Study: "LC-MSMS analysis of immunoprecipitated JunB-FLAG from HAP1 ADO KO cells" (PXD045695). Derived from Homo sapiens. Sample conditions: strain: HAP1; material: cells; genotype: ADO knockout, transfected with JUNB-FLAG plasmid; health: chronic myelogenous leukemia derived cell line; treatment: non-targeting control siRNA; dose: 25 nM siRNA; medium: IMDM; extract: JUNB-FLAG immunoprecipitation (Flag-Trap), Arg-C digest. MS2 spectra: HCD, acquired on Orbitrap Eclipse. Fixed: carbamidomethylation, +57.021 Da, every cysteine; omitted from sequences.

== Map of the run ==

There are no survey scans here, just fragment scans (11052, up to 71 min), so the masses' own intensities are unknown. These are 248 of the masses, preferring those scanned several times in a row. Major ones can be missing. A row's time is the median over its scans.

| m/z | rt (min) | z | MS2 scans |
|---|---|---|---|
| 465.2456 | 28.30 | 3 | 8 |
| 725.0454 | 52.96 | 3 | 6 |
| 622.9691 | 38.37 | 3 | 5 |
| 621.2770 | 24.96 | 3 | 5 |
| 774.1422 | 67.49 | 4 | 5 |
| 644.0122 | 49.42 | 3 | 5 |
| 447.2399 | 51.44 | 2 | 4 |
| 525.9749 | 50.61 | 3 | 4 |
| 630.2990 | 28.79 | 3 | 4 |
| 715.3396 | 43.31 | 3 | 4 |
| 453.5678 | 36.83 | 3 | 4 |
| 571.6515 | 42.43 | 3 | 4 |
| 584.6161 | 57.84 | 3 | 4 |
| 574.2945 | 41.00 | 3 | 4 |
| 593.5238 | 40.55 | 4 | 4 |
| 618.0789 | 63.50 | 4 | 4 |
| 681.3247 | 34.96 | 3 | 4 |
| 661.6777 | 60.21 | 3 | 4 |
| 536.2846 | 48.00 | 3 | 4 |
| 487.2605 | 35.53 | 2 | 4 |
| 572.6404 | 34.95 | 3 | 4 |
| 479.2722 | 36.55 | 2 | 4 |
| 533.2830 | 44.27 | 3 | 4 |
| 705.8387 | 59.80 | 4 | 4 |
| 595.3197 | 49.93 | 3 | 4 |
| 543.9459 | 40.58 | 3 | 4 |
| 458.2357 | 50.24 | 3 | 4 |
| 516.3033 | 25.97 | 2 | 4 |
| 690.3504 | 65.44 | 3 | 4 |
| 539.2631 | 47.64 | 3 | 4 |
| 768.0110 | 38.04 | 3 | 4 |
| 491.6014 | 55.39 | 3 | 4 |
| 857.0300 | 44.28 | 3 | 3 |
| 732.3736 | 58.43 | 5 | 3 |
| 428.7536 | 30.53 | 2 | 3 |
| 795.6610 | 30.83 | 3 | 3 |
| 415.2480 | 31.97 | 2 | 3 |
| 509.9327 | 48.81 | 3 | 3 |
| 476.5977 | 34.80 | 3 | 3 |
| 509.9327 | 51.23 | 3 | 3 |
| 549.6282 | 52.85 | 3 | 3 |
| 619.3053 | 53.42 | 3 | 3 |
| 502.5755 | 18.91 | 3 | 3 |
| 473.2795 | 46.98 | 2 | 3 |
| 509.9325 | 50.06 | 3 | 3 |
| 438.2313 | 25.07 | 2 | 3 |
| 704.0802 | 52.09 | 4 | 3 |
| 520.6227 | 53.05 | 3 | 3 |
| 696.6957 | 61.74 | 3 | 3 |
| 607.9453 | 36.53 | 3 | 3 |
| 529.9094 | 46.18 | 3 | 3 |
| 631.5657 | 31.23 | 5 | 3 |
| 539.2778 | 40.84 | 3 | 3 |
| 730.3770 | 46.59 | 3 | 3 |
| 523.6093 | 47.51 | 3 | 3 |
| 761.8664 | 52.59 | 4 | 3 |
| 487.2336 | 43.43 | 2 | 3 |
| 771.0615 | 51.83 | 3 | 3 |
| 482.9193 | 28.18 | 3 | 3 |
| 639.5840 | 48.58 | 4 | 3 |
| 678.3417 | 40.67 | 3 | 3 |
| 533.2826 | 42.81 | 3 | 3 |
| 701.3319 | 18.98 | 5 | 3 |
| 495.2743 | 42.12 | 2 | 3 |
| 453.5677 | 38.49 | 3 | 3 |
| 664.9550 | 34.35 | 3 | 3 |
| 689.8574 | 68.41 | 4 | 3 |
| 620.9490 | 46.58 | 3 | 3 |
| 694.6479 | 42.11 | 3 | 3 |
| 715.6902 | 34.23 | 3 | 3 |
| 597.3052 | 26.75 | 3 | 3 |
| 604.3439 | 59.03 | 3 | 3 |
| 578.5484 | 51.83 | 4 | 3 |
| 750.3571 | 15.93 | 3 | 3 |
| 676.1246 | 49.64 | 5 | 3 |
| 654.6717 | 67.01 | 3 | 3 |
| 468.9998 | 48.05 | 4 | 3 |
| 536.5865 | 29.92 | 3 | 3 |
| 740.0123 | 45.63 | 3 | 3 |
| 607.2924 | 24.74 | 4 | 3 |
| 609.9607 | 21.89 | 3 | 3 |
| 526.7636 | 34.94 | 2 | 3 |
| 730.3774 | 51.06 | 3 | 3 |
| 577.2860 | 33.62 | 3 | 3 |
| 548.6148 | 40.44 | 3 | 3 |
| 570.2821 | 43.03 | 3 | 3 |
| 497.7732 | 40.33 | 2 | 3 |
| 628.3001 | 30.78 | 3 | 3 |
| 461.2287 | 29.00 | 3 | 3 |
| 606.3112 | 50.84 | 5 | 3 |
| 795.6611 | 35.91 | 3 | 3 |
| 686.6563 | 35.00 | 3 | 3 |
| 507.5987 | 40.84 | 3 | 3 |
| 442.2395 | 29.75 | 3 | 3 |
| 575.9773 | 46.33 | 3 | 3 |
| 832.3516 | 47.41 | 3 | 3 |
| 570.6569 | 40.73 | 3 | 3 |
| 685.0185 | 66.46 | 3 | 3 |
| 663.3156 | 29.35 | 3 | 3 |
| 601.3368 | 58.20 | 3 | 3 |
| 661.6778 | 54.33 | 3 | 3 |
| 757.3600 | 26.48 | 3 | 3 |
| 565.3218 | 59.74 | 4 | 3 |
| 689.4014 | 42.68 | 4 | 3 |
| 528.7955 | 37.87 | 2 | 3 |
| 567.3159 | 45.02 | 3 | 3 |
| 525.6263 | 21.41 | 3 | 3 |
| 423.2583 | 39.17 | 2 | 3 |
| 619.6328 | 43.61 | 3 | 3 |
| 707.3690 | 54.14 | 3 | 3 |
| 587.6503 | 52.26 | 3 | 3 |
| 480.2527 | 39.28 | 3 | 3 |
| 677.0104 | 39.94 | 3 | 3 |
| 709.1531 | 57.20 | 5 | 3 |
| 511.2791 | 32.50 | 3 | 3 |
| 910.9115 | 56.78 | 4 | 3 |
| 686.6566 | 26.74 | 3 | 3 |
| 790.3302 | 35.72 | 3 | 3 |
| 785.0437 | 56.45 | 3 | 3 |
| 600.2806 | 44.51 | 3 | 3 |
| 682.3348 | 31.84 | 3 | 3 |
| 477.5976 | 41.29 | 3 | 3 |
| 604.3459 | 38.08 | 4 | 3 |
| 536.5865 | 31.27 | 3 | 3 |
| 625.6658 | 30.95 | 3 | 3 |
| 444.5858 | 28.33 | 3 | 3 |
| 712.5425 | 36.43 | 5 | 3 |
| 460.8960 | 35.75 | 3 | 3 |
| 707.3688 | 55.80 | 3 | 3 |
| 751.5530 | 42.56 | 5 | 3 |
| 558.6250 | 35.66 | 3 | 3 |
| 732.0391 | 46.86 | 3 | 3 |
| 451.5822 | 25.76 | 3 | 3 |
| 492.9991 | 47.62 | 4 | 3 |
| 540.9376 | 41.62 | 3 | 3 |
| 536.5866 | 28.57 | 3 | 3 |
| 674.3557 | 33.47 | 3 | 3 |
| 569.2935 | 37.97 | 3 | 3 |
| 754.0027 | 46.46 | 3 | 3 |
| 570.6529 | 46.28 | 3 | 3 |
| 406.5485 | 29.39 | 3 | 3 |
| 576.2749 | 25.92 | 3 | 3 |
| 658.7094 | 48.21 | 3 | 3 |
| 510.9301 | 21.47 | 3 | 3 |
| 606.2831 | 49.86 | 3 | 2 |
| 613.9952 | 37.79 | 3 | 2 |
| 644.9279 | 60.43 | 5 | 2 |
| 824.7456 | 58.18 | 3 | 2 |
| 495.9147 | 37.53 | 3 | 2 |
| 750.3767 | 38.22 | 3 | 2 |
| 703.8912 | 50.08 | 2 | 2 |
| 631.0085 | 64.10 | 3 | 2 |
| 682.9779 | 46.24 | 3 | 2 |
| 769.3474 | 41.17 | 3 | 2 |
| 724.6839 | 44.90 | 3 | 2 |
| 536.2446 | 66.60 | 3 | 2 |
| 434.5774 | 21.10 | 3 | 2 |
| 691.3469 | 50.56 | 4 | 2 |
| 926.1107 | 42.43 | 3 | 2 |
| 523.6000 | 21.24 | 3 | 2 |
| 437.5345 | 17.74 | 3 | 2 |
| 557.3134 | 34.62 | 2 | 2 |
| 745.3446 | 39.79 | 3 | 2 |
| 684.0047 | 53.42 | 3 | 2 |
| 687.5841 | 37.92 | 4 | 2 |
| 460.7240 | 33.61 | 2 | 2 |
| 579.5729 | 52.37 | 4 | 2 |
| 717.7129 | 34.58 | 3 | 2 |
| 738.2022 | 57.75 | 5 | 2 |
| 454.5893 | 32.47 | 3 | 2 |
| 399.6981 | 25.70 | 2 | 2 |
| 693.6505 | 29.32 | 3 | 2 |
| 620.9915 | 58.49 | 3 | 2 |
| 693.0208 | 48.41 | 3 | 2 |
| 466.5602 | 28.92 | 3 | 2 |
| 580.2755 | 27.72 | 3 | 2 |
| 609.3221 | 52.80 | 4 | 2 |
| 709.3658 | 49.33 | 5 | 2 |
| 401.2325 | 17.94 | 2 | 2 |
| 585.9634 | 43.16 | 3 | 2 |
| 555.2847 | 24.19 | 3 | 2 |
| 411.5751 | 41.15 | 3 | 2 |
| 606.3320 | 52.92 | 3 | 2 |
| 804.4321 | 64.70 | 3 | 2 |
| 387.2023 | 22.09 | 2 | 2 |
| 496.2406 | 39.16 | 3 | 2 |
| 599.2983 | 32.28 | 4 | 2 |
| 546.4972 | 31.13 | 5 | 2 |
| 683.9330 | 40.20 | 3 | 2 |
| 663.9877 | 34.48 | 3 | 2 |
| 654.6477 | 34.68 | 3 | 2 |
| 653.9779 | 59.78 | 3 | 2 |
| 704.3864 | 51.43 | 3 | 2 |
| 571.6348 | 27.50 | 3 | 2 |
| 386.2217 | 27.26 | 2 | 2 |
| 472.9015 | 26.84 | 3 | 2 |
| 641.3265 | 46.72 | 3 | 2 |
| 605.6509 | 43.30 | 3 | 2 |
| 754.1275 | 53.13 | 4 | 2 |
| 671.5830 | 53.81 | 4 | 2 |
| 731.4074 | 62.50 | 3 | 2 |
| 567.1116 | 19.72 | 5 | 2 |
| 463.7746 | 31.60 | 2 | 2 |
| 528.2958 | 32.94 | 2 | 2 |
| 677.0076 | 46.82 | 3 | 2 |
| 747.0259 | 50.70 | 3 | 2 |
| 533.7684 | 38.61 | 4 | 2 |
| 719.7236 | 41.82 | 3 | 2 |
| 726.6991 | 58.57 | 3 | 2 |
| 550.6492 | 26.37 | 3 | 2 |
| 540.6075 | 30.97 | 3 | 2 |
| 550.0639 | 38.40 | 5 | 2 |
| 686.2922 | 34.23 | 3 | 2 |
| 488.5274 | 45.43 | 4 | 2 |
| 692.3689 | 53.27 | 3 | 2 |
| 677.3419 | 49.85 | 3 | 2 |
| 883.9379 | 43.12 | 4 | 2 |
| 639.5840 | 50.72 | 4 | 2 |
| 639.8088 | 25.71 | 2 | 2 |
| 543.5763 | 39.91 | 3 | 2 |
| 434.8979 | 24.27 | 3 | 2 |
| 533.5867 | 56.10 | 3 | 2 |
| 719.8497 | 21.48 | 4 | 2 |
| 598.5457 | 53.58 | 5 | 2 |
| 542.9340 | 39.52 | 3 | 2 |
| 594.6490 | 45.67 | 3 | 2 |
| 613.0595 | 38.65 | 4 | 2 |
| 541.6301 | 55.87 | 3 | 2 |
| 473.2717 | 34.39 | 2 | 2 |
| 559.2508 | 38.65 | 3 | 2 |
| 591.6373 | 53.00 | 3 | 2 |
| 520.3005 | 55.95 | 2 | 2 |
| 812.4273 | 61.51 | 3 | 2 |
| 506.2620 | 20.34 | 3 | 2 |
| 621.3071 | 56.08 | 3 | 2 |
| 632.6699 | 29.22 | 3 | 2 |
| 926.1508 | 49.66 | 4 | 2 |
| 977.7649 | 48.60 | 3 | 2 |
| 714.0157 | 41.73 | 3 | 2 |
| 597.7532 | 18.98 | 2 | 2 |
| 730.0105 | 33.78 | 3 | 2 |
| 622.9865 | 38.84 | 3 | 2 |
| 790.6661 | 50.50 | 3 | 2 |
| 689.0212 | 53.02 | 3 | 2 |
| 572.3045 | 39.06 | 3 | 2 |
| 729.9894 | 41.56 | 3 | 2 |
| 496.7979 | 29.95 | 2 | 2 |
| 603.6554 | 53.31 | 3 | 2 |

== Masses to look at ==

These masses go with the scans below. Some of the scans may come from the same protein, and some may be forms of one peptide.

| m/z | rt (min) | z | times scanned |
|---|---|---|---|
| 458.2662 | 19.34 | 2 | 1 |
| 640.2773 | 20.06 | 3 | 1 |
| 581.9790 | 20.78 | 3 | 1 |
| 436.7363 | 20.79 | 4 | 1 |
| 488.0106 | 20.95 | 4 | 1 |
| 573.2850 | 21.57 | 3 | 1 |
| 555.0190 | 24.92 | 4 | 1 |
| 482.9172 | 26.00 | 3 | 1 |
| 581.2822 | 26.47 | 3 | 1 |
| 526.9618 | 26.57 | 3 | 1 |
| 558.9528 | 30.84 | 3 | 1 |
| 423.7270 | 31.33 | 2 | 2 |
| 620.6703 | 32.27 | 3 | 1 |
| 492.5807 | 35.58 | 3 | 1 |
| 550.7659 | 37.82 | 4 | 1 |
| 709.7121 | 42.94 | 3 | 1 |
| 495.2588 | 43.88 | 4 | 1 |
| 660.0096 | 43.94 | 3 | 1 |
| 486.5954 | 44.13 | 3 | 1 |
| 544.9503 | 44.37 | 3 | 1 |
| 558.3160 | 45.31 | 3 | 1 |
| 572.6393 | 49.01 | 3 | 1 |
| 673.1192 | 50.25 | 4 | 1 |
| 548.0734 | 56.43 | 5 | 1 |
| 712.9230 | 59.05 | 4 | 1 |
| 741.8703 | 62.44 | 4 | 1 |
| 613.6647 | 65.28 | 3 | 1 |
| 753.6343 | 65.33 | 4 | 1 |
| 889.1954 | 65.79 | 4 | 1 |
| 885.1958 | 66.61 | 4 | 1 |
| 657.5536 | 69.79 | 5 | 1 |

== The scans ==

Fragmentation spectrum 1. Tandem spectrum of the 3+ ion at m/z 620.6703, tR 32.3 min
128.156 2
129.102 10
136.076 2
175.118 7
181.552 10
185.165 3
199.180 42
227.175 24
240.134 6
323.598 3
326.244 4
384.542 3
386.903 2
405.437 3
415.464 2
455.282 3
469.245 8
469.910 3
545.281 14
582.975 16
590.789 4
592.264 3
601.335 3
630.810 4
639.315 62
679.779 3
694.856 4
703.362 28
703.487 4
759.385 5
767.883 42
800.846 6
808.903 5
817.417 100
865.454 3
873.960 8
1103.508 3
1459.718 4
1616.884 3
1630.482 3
Matched peaks:
817.417 → y14^2
639.315 → y11^2
767.883 → y13^2
199.180 → a2
703.362 → y12^2
227.175 → b2
582.975 → y15^3
545.281 → y14^3
873.960 → y15^2
175.118 → y1
808.903 → y14-NH3^2
590.789 → y10^2
326.244 → b3
694.856 → y12-NH3^2
865.454 → y15-NH3^2
592.264 → y5
455.282 → b4
Match: IIVEKPFGRDLQSSDR
Probability correct: 99%

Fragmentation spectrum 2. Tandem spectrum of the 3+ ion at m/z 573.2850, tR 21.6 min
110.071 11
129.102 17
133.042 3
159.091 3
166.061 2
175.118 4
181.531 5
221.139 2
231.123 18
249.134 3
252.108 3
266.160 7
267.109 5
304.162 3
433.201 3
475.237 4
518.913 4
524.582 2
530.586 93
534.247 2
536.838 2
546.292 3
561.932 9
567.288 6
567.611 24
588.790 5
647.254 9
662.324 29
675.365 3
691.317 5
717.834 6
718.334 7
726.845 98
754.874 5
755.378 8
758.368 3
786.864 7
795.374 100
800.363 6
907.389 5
Matched peaks:
795.374 → y12^2
726.845 → y11^2
530.586 → y12^3
662.324 → y10^2
567.611 → prec-NH3^3
110.071 → imm(H)
718.334 → y11-NH3^2
786.864 → y12-NH3^2
266.160 → b2
717.834 → y11-H2O^2
691.317 → y5
588.790 → y9^2
907.389 → y7
267.109 → int(HE)
175.118 → y1
475.237 → y3
159.091 → imm(W)
249.134 → b2-NH3
Match: KHEFIRSESENWR
Probability correct: 99%

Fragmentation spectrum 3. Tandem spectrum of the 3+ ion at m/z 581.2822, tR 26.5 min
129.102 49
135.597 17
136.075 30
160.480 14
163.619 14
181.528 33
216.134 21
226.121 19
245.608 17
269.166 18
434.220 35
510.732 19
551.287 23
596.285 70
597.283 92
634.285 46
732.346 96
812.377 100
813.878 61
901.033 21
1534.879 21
Matched peaks:
812.377 → y6
597.283 → y4
596.285 → y10^2
434.220 → y3
136.075 → imm(Y)
551.287 → b5
216.134 → b2
226.121 → int(PQ)
510.732 → y8-NH3^2
Match: SKTFSPGPQSQYVCR
Probability correct: 90%

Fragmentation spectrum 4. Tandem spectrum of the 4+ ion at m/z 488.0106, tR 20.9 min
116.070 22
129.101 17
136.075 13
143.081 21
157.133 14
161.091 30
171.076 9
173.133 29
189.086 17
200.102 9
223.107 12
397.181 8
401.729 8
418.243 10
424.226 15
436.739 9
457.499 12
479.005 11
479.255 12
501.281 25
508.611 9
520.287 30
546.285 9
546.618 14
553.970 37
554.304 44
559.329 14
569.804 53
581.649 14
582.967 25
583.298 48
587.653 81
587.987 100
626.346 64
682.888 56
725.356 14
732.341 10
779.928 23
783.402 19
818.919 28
Matched peaks:
818.919 → y14^2
783.402 → y13^2
157.133 → a2
546.618 → y14^3+i
559.329 → y5
136.075 → imm(Y)
418.243 → y7^2
546.285 → y14^3
Match: LAQATQERTDLYAKQGR
Probability correct: 90%

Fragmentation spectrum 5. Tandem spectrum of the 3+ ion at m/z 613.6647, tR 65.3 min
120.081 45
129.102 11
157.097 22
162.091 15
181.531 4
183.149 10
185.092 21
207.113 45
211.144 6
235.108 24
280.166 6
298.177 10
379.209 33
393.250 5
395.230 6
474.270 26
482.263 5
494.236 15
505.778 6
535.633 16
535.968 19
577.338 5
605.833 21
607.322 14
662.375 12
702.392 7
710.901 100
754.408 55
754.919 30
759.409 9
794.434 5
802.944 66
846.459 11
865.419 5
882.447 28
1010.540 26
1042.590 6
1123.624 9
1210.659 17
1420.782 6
Matched peaks:
710.901 → y12^2
802.944 → y14^2
207.113 → a2
120.081 → imm(F)
379.209 → y3
882.447 → y7
1010.540 → y8
235.108 → b2
157.097 → int(SP-CO)
185.092 → int(SP)
605.833 → y10^2
535.968 → y14^3+i
1210.659 → y10
535.633 → y14^3
494.236 → y4
607.322 → y5
662.375 → y11^2
846.459 → y15^2
298.177 → int(SPL)
183.149 → int(PL-CO)
1123.624 → y9
702.392 → y12-NH3^2
280.166 → int(SPL-H2O)
211.144 → int(PL)
395.230 → int(PSPL)
505.778 → y8^2
482.263 → int(PSPLS)
865.419 → y7-NH3
794.434 → y14-NH3^2
Match: FSPSPLSIKQFLDFGR
Probability correct: 99%

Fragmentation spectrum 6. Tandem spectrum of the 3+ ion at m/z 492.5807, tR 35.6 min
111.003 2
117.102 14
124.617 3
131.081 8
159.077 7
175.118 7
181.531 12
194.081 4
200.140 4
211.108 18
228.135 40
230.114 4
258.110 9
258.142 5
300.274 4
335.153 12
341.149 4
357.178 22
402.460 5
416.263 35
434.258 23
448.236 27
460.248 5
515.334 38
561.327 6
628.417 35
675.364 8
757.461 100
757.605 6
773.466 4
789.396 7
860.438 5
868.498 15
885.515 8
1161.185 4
Matched peaks:
448.236 → y3
335.153 → y2
131.081 → a2
675.364 → y5
175.118 → y1
789.396 → y6
159.077 → b2
561.327 → y4
860.438 → y7
258.142 → b3
Match: SAVETQANNLICR
Probability correct: 99%
Likely interfering peptide: VQEIVGALR, charge 2, m/z 492.80; its peaks: b2 228.135, b3 357.178, y4 416.263, y5 515.334, y6 628.417, y7 757.461, y8 885.515

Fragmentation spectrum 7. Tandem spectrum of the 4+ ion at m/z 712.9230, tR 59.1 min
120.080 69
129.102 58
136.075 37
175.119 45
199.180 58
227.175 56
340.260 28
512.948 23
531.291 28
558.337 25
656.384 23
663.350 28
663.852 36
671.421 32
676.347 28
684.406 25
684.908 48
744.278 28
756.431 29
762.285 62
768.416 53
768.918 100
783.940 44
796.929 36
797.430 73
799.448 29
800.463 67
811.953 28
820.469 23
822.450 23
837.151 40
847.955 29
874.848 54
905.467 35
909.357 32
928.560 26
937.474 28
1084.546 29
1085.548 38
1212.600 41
Matched peaks:
800.463 → y7
199.180 → a2
227.175 → b2
874.848 → y23^3
175.119 → y1
837.151 → y22^3
671.421 → y6
799.448 → y21^3
756.431 → y14^2
811.953 → y15-NH3^2
340.260 → b3
928.560 → y8
558.337 → y5
684.406 → y12^2
656.384 → y23^4
820.469 → y15^2
Match: LLLLKNLLCKQGSPLTQKELAQLAR
Probability correct: 90%

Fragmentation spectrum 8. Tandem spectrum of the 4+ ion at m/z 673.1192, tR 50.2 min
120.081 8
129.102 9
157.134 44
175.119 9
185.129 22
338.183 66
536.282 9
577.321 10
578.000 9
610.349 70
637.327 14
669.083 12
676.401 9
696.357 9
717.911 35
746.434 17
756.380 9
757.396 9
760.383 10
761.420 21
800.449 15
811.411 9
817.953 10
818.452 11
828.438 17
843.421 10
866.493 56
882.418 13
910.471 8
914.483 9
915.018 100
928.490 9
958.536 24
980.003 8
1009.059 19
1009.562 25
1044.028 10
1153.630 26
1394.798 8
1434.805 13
Matched peaks:
915.018 → y16^2
610.349 → y16^3
338.183 → y2
866.493 → y15^2
157.134 → a2
717.911 → y12^2
1153.630 → y9
1009.562 → y18^2+i
958.536 → y17^2
185.129 → b2
761.420 → y13^2
1009.059 → y18^2
746.434 → b23^3
637.327 → y5
1434.805 → y12
577.321 → y9^2
843.421 → b10-H2O
928.490 → y7
756.380 → b9-H2O
578.000 → y15^3
175.119 → y1
910.471 → y7-H2O
Match: ALSSGGSITSPPLSPALPKYKLADYR
Probability correct: 99%

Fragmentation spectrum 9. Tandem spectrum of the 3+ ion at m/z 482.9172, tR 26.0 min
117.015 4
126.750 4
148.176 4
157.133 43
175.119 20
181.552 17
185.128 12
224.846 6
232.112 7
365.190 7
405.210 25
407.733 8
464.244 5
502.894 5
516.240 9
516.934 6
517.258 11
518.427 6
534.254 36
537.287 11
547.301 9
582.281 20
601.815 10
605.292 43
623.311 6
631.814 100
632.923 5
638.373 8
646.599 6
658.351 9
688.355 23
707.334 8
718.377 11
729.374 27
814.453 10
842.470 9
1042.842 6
Matched peaks:
631.814 → y10^2
605.292 → y5
157.133 → a2
534.254 → y4
729.374 → b6
405.210 → y3
688.355 → y11^2
582.281 → y9^2
175.119 → y1
185.128 → b2
718.377 → y6
516.240 → y4-H2O
365.190 → b6^2
Match: ALVRECLAETER
Probability correct: 99%

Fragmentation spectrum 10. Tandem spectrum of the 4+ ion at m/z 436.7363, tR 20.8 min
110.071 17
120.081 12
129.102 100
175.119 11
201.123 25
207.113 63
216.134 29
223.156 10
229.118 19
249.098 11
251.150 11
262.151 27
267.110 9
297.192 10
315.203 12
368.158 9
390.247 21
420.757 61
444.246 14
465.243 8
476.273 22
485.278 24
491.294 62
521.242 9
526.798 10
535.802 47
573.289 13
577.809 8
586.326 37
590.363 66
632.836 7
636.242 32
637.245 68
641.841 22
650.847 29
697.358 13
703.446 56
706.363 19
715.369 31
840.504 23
Matched peaks:
590.363 → y5
491.294 → y4
420.757 → y7^2
703.446 → y6
535.802 → y9^2
586.326 → y10^2
715.369 → y12^2
650.847 → y11^2
216.134 → b2
262.151 → y2
201.123 → int(VT)
485.278 → y8^2
840.504 → y7
476.273 → y8-H2O^2
641.841 → y11-H2O^2
390.247 → y3
706.363 → y12-H2O^2
229.118 → int(VE)
110.071 → imm(H)
444.246 → b4
573.289 → b5
315.203 → b3
251.150 → int(HL)
175.119 → y1
249.098 → int(EH-H2O)
526.798 → y9-H2O^2
223.156 → int(HL-CO)
297.192 → b3-H2O
368.158 → int(TEH)
267.110 → int(EH)
521.242 → b9^2
577.809 → y10-NH3^2
Match: SKVEETTEHLVTKSR
Probability correct: 99%

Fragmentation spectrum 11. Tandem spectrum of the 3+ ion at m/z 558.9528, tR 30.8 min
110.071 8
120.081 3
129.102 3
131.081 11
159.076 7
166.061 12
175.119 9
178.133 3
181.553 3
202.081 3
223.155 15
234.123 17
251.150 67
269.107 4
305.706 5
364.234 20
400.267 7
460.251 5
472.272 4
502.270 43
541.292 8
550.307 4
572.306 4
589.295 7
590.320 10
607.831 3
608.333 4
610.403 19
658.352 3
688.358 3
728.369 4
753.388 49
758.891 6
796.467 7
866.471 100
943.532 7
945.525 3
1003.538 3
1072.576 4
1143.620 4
Matched peaks:
610.403 → y5
131.081 → a2
175.119 → y1
400.267 → y3
796.467 → y7
159.076 → b2
943.532 → y8
758.891 → y14^2
305.706 → y5^2
1072.576 → y9
572.306 → y10^2
1143.620 → y10
472.272 → y8^2
608.333 → y11^2+i
607.831 → y11^2
120.081 → imm(F)
658.352 → y12^2
Match: SASNTAAEFGEPLPKR
Probability correct: 99%
Likely interfering peptide: LHLYNSLTR, charge 2, m/z 558.81; its peaks: b2 251.150, b3 364.234, b6 728.369, y6 753.388, y7 866.471, y8 1003.538

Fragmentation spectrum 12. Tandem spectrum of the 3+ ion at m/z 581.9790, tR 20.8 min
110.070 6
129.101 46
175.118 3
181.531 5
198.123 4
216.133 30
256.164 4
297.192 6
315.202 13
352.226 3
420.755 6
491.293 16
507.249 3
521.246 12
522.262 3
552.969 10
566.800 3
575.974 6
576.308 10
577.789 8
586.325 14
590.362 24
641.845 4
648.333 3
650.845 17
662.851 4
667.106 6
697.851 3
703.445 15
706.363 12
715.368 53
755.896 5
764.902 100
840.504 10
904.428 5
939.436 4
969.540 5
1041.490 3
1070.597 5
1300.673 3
Same neutral mass as scan 10, in a different charge state and at about the same time. The peaks in common include scan 10's y4, y5, y6, y7, y7^2, y10^2, y11^2 and y12^2.
Matched peaks:
764.902 → y13^2
715.368 → y12^2
216.133 → b2
590.362 → y5
650.845 → y11^2
491.293 → y4
703.445 → y6
586.325 → y10^2
315.202 → b3
521.246 → b9^2
706.363 → y12-H2O^2
840.504 → y7
576.308 → prec-NH3^3
552.969 → y14^3
577.789 → b10^2
297.192 → b3-H2O
110.070 → imm(H)
420.755 → y7^2
575.974 → prec-H2O^3
904.428 → b8
1070.597 → y9
755.896 → y13-H2O^2
969.540 → y8
198.123 → b2-H2O
641.845 → y11-H2O^2
175.118 → y1
352.226 → y6^2
1300.673 → y11
1041.490 → b9
Match: SKVEETTEHLVTKSR
Probability correct: 99%

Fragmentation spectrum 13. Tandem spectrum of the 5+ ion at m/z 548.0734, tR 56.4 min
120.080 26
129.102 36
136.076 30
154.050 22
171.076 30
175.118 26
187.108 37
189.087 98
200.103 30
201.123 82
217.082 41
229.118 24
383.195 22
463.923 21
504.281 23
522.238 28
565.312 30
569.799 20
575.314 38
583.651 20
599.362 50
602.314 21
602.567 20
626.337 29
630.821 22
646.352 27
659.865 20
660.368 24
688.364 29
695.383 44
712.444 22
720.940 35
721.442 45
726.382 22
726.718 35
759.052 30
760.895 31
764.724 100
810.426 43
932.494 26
Matched peaks:
764.724 → y20^3
189.087 → a2
695.383 → y12^2
810.426 → y14^2
217.082 → b2
726.718 → y19^3+i
688.364 → y18^3
522.238 → y4
175.118 → y1
660.368 → y11^2+i
726.382 → y19^3
463.923 → y12^3
659.865 → y11^2
Match: SEDLDNSIDKTEAGIKELQKSMER
Probability correct: 90%

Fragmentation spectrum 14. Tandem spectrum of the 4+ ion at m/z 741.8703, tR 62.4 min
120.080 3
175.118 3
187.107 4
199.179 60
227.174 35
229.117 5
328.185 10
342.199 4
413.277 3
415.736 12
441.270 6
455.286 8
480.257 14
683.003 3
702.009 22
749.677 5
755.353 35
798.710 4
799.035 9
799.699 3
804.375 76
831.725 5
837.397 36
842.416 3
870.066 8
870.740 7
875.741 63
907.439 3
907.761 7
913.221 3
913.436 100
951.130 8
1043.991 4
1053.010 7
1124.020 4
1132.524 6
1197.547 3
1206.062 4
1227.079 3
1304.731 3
Matched peaks:
913.436 → y22^3
804.375 → y19^3
875.741 → y21^3
199.179 → a2
837.397 → y20^3
227.174 → b2
755.353 → y18^3
702.009 → y17^3
480.257 → y7^2
415.736 → y6^2
328.185 → int(LDV)
455.286 → b4
951.130 → y23^3
441.270 → int(ILDV)
1132.524 → y18^2
229.117 → int(LD)
1124.020 → y18-NH3^2
1043.991 → y17-NH3^2
1206.062 → y19^2
1197.547 → y19-NH3^2
175.118 → y1
120.080 → imm(F)
683.003 → y16^3
842.416 → y13-NH3^2
Match: LILDVFCGSQMHFVRSDELREAWR
Probability correct: 90%

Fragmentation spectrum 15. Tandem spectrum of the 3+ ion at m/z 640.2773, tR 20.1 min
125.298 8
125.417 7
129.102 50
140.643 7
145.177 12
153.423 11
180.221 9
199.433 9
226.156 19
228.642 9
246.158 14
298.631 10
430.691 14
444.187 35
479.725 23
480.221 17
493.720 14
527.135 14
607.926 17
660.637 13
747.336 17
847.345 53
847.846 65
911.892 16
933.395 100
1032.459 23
Matched peaks:
933.395 → y8
847.846 → y14^2+i
847.345 → y14^2
444.187 → b7^2
1032.459 → y9
226.156 → b2
747.336 → y6
607.926 → y15^3
493.720 → b8^2
246.158 → y2
Match: PKCGFCHVGEEENEAR
Probability correct: 90%

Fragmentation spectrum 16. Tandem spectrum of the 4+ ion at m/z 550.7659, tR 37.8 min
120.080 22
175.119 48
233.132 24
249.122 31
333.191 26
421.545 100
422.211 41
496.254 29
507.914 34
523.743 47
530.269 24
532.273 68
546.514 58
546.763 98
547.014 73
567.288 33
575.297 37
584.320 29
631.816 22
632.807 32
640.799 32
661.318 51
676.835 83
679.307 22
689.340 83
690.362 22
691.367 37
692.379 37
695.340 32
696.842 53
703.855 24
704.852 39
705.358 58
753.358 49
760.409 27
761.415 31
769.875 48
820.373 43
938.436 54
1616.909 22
Matched peaks:
421.545 → y10^3
546.763 → prec-NH3^4+i
547.014 → prec-NH3^4+2i
532.273 → y4
546.514 → prec-NH3^4
705.358 → b12^2+i
938.436 → b8
661.318 → y5
753.358 → y12^2
175.119 → y1
704.852 → b12^2
567.288 → b5
640.799 → b11^2
695.340 → b6
496.254 → b4
631.816 → y10^2
Match: (pyro)-QLRDAQQDARDKMEDIER
Probability correct: 99%

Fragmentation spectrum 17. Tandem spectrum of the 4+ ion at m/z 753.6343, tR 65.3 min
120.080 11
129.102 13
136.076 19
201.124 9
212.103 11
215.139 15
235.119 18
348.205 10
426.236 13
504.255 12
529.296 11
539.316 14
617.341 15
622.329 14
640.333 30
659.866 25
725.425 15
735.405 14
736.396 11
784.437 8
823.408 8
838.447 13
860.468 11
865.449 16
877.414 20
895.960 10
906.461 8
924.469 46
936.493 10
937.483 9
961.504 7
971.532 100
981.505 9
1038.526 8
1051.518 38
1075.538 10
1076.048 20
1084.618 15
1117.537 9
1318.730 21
Matched peaks:
971.532 → y9
924.469 → y17^2
1051.518 → b9
659.866 → y12^2
1318.730 → y12
136.076 → imm(Y)
235.119 → int(PH)
865.449 → b7
617.341 → y5
1084.618 → y10
838.447 → y15^2
504.255 → y4
348.205 → int(LPH)
895.960 → y16^2
936.493 → b8
1038.526 → y19^2
Match: TKLYDMIADLGDDELPHIPSGIINQSR
Probability correct: 90%

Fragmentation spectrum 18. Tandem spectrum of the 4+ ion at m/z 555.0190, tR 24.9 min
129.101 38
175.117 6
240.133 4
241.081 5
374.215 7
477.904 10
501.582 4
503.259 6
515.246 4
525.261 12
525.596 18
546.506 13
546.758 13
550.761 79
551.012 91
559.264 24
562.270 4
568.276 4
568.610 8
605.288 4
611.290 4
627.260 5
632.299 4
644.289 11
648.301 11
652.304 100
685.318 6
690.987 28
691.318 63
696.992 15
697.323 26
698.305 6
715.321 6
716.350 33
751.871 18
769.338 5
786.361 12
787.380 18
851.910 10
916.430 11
Matched peaks:
652.304 → y10^2
716.350 → y11^2
697.323 → y17^3+i
559.264 → y9^2
751.871 → y12^2
525.596 → y13^3+i
787.380 → y13^2
696.992 → y17^3
525.261 → y13^3
786.361 → b7
916.430 → y15^2
644.289 → b5
851.910 → y14^2
477.904 → y11^3
568.610 → y14^3+i
374.215 → y3
698.305 → b6-NH3
715.321 → b6
175.117 → y1
503.259 → y4
769.338 → b7-NH3
627.260 → b5-NH3
501.582 → y12^3
568.276 → y14^3
632.299 → y5
515.246 → b4
611.290 → y15^3
240.133 → b2-NH3
Match: KQEEEAAKWAREEEEAQR
Probability correct: 99%

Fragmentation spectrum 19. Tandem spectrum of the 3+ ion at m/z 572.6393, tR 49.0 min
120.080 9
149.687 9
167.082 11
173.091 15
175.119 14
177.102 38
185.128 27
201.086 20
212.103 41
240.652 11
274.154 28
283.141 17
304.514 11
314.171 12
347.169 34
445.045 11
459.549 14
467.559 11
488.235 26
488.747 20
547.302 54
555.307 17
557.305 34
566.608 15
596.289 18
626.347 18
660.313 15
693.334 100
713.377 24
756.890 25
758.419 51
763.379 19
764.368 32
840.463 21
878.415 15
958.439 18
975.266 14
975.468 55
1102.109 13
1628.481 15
Matched peaks:
547.302 → y4
758.419 → y12^2
274.154 → y4^2
840.463 → b7
201.086 → b2
763.379 → y6
173.091 → a2
175.119 → y1
120.080 → imm(F)
Match: AEQLRLELSEPQFR
Probability correct: 90%
Likely interfering peptide: ALLEAGALPNAPNSYGR, charge 3, m/z 571.97; its peaks: b2 185.128, y6 693.334, y7 764.368, y8 878.415, y9 975.468

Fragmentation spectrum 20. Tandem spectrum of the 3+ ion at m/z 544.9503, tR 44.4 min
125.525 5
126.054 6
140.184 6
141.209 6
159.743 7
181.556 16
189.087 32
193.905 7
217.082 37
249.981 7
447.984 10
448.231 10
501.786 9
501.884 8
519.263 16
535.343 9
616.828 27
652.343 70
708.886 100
Matched peaks:
708.886 → y12^2
652.343 → y11^2
217.082 → b2
189.087 → a2
616.828 → y10^2
519.263 → y4
448.231 → y3
Match: SEIATERDLVAWSR
Probability correct: 90%

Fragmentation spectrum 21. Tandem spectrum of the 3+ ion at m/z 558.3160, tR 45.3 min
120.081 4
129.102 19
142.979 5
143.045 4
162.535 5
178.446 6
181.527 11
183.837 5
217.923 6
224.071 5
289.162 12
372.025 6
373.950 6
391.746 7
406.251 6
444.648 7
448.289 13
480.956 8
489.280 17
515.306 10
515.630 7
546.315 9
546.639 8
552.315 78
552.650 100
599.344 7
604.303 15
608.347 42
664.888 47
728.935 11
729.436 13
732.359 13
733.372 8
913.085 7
Matched peaks:
552.650 → prec-NH3^3
552.315 → prec-H2O^3
664.888 → y12^2
608.347 → y11^2
489.280 → y5
604.303 → y6
729.436 → y13^2+i
732.359 → y7
289.162 → y3
728.935 → y13^2
515.306 → y14^3
599.344 → y11-H2O^2
Match: ESKLTRILQDSLGGR
Probability correct: 99%

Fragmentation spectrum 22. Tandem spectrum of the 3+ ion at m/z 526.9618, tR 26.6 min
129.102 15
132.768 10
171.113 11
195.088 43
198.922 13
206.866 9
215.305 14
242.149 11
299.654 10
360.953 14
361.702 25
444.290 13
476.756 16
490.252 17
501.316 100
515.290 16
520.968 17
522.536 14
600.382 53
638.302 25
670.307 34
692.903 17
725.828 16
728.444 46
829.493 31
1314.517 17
Matched peaks:
501.316 → y5
600.382 → y6
728.444 → y8
195.088 → b2
829.493 → y9
692.903 → y14^2
490.252 → b10^2
444.290 → y4
171.113 → int(GL)
Match: GHEQKGLTGAVGGVIR
Probability correct: 90%

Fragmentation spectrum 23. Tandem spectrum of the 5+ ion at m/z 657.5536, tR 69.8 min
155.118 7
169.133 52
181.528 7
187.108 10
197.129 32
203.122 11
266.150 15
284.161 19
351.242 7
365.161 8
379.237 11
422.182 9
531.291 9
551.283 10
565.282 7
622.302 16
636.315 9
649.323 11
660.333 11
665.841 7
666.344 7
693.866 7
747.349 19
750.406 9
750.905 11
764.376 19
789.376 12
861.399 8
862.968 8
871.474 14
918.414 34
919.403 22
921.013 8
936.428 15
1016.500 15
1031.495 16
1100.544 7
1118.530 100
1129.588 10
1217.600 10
Matched peaks:
1016.500 → y9
266.150 → y4^2
871.474 → y15^2
789.376 → y6
203.122 → a2
660.333 → y5
750.905 → y13^2+i
1129.588 → y10
750.406 → y13^2
531.291 → y4
921.013 → y16^2
862.968 → y15-NH3^2
693.866 → y12^2
666.344 → b12^2+i
665.841 → b12^2
Match: VMSGKLTVQEEQIVELIEKIGAVEEELNR
Probability correct: 90%

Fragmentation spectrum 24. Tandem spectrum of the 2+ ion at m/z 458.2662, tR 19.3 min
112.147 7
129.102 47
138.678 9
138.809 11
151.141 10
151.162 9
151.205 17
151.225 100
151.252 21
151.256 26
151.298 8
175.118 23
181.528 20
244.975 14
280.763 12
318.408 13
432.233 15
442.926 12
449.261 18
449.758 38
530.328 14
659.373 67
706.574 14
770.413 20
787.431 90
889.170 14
Matched peaks:
787.431 → y6
659.373 → y5
449.758 → prec-NH3^2
175.118 → y1
770.413 → y6-NH3
449.261 → prec-H2O^2
530.328 → y4
Match: KQEELLR
Probability correct: 98%

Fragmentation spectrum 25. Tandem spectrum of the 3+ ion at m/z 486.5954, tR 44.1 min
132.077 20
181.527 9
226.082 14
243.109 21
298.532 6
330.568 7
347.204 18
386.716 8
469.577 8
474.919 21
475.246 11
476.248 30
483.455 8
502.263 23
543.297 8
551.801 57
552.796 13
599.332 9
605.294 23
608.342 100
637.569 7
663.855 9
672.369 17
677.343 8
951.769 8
Matched peaks:
608.342 → y10^2
551.801 → y9^2
476.248 → y4
605.294 → y5
502.263 → y8^2
243.109 → b2
347.204 → y3
672.369 → y11^2
226.082 → b2-NH3
599.332 → y10-H2O^2
663.855 → y11-NH3^2
Match: NQLVRELEEATR
Probability correct: 99%

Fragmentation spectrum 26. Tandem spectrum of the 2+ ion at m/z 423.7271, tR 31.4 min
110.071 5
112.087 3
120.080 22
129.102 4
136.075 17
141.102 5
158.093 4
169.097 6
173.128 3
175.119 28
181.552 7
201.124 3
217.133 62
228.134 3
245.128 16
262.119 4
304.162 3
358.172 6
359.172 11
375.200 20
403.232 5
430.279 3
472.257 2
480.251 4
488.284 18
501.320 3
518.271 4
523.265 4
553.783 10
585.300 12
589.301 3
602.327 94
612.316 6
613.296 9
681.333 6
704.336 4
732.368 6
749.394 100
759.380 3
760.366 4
Matched peaks:
749.394 → y6
602.327 → y5
217.133 → a2
175.119 → y1
120.080 → imm(F)
375.200 → y3
488.284 → y4
245.128 → b2
585.300 → y5-NH3
359.172 → b3
732.368 → y6-NH3
358.172 → y3-NH3
262.119 → int(FN)
158.093 → y1-NH3
304.162 → y2
228.134 → int(NL)
112.087 → imm(R-NH3)
472.257 → b4
Match: PFNLAER
Probability correct: 99%

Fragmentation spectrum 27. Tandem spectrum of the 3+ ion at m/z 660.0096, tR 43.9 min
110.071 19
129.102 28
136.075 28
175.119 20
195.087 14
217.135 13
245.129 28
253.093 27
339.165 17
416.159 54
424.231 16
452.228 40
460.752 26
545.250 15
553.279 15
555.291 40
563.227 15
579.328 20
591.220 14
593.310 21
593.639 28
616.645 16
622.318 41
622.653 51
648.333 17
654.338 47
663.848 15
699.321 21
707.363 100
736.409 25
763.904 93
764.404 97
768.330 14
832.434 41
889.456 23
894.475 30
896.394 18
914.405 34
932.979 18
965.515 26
Matched peaks:
707.363 → y11^2
764.404 → y12^2+i
763.904 → y12^2
622.653 → y15^3+i
654.338 → prec-NH3^3
622.318 → y15^3
832.434 → y13^2
452.228 → b4
555.291 → y13^3
136.075 → imm(Y)
889.456 → y14^2
593.310 → y14^3
175.119 → y1
579.328 → y4
110.071 → imm(H)
932.979 → y15^2
339.165 → y5-NH3^2
424.231 → a4
663.848 → y10^2
Match: LSNHISSLFREDQIYR
Probability correct: 99%

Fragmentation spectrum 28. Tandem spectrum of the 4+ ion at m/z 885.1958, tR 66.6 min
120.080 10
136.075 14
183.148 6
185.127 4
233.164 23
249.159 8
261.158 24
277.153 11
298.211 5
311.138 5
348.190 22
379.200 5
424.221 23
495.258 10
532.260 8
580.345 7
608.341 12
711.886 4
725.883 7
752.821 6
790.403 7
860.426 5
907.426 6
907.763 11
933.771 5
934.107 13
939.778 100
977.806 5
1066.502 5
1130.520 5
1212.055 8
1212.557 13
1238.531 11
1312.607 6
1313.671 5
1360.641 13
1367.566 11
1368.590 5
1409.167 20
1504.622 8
Matched peaks:
939.778 → y24^3
261.158 → b2
424.221 → b3
233.164 → a2
348.190 → int(YLA)
1409.167 → y24^2
136.075 → imm(Y)
1212.557 → y20^2+i
1360.641 → y23^2
608.341 → b5
277.153 → int(YL)
907.763 → y23^3+i
1367.566 → y11
1238.531 → y10
120.080 → imm(F)
495.258 → int(FYLA)
249.159 → int(YL-CO)
532.260 → y4
1212.055 → y20^2
1504.622 → y12
580.345 → a5
752.821 → y12^2
907.426 → y23^3
1130.520 → y19^2
860.426 → y7
311.138 → int(FY)
298.211 → int(LAL)
185.127 → int(LA)
Match: LFYLALPPTVYEAVTKNIHESCMSQIGWNR
Probability correct: 90%

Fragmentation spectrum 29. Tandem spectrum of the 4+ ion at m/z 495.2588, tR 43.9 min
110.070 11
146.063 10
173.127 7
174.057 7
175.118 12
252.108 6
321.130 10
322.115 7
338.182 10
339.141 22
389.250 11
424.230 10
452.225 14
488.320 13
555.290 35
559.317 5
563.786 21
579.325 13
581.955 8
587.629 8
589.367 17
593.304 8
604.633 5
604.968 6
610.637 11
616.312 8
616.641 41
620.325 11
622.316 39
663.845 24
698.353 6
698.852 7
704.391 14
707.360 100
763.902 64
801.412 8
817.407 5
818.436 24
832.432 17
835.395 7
The same neutral mass as scan 27, at another charge and at about the same time. Recurring here: that scan's y4, y10^2, y11^2, y12^2, y13^2, y13^3, y14^3 and y15^3.
Matched peaks:
707.360 → y11^2
763.902 → y12^2
622.316 → y15^3
555.290 → y13^3
663.845 → y10^2
339.141 → int(SNH)
563.786 → y8^2
832.432 → y13^2
452.225 → b4
579.325 → y4
175.118 → y1
620.325 → y9^2
110.070 → imm(H)
424.230 → a4
338.182 → y2
321.130 → int(SNH-H2O)
593.304 → y14^3
698.852 → y11-NH3^2
173.127 → a2
252.108 → int(NH)
698.353 → y11-H2O^2
Match: LSNHISSLFREDQIYR
Probability correct: 99%

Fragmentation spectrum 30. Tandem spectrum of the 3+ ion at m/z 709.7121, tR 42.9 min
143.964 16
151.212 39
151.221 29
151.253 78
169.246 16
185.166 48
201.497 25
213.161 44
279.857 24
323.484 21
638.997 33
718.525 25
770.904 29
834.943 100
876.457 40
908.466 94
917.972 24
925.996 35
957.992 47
Matched peaks:
834.943 → y15^2
908.466 → y16^2
185.166 → a2
957.992 → y17^2
213.161 → b2
876.457 → y16-CH4SO^2
925.996 → y17-CH4SO^2
638.997 → y17^3
770.904 → b14^2
Match: VLVM(ox)GATNRPQELDEAVLR
Probability correct: 60%

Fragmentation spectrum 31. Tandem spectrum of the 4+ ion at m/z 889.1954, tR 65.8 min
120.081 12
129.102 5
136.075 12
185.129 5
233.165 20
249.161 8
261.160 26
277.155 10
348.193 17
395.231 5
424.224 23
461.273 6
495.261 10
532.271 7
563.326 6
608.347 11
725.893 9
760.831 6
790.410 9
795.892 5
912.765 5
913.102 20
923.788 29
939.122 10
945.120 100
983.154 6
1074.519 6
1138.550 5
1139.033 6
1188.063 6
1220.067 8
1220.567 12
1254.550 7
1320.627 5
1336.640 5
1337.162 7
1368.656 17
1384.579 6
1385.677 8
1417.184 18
Against scan 28, this peptide measures about 16.00 Da heavier. The peaks in common include that scan's b2, b3, b5 and y4. Moved by the same mass, divided by the ion's charge: that scan's y10 to 1254.550, y12^2 to 760.831, y20^2 to 1220.067, y23^2 to 1368.656, y23^3 to 912.765.
Matched peaks:
945.120 → y24^3
261.160 → b2
424.224 → b3
233.165 → a2
1417.184 → y24^2
1368.656 → y23^2
348.193 → int(YLA)
1220.567 → y20^2+i
136.075 → imm(Y)
120.081 → imm(F)
608.347 → b5
277.155 → int(YL)
495.261 → int(FYLA)
249.161 → int(YL-CO)
1220.067 → y20^2
1254.550 → y10
532.271 → y4
760.831 → y12^2
1188.063 → y20-CH4SO^2
395.231 → int(PPTV)
1138.550 → y19^2
185.129 → int(LA)
912.765 → y23^3
Match: LFYLALPPTVYEAVTKNIHESCM(ox)SQIGWNR
Probability correct: 90%

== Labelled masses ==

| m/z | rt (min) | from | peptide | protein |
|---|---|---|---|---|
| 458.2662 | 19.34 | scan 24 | KQEELLR | GIGYF2 |
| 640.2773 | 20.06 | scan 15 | PKCGFCHVGEEENEAR | PHF6 |
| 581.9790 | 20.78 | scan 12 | SKVEETTEHLVTKSR | KIF11 |
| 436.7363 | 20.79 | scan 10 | SKVEETTEHLVTKSR | KIF11 |
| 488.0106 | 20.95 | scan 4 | LAQATQERTDLYAKQGR | SMC3 |
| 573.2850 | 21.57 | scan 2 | KHEFIRSESENWR | GIGYF2 |
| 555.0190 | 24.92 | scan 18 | KQEEEAAKWAREEEEAQR | GIGYF2 |
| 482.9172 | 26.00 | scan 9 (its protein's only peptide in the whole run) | ALVRECLAETER | CDK2AP2 (rests on one peptide) |
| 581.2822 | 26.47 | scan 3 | SKTFSPGPQSQYVCR | WWC1 |
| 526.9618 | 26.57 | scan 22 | GHEQKGLTGAVGGVIR | ATG2A |
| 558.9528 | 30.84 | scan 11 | SASNTAAEFGEPLPKR | ZNF217 |
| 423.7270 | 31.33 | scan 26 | PFNLAER | KIF11 |
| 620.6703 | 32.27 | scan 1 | IIVEKPFGRDLQSSDR | G6PD |
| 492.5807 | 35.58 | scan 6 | SAVETQANNLICR | ZNF217 |
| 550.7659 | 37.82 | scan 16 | (pyro)-QLRDAQQDARDKMEDIER | SMC3 |
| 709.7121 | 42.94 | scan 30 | VLVM(ox)GATNRPQELDEAVLR (uncertain) | SPAST, if the peptide is right |
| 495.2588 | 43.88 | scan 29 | LSNHISSLFREDQIYR | G6PD |
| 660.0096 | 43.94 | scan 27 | LSNHISSLFREDQIYR | G6PD |
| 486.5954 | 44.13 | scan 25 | NQLVRELEEATR | WWC1 |
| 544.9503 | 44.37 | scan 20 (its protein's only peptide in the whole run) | SEIATERDLVAWSR | PHIP (rests on one peptide) |
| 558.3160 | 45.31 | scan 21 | ESKLTRILQDSLGGR | KIF11 |
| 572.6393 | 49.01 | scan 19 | AEQLRLELSEPQFR | ATG2A |
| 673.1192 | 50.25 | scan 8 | ALSSGGSITSPPLSPALPKYKLADYR | GIGYF2 |
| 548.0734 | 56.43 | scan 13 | SEDLDNSIDKTEAGIKELQKSMER | SMC3 |
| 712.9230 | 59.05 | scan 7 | LLLLKNLLCKQGSPLTQKELAQLAR | SPAST |
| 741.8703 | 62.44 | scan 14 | LILDVFCGSQMHFVRSDELREAWR | G6PD |
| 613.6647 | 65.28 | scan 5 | FSPSPLSIKQFLDFGR | PDK3 |
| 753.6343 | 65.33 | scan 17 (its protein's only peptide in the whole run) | TKLYDMIADLGDDELPHIPSGIINQSR | STRN3 (rests on one peptide) |
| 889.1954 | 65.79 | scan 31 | LFYLALPPTVYEAVTKNIHESCM(ox)SQIGWNR | G6PD |
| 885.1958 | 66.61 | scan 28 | LFYLALPPTVYEAVTKNIHESCMSQIGWNR | G6PD |
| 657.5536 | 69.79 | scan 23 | VMSGKLTVQEEQIVELIEKIGAVEEELNR | KIF11 |

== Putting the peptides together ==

- Scans 1, 14, 27, 28, 29 and 31: 4 peptides of Glucose-6-phosphate 1-dehydrogenase (G6PD, P11413). These scans cover residues 137-198 and 440-463 of its 515 residues.
- Scans 2, 8, 18 and 24: 4 peptides of GRB10-interacting GYF protein 2 (GIGYF2, Q6Y7W6). These scans cover residues 17-42, 193-205 and 835-859 of its 1299 residues.
- Scans 3 and 25: 2 peptides of Protein KIBRA (WWC1, Q8IX03). These scans cover residues 403-414 and 927-941 of its 1113 residues.
- Scans 4, 13 and 16: 3 peptides of Structural maintenance of chromosomes protein 3 (SMC3, Q9UQE7). These scans cover residues 255-272, 365-381 and 880-903 of its 1217 residues.
- Scans 6 and 11: 2 peptides of Zinc finger protein 217 (ZNF217, O75362). These scans cover residues 630-642 and 904-919 of its 1048 residues.
- Scans 10, 12, 21, 23 and 26: 4 peptides of Kinesin-like protein KIF11 (KIF11, P52732). These scans cover residues 27-33, 313-327, 407-435 and 1033-1047 of its 1056 residues.
- Scans 19 and 22: 2 peptides of Autophagy-related protein 2 homolog A (ATG2A, Q2TAZ0). These scans cover residues 666-679 and 1876-1891 of its 1938 residues.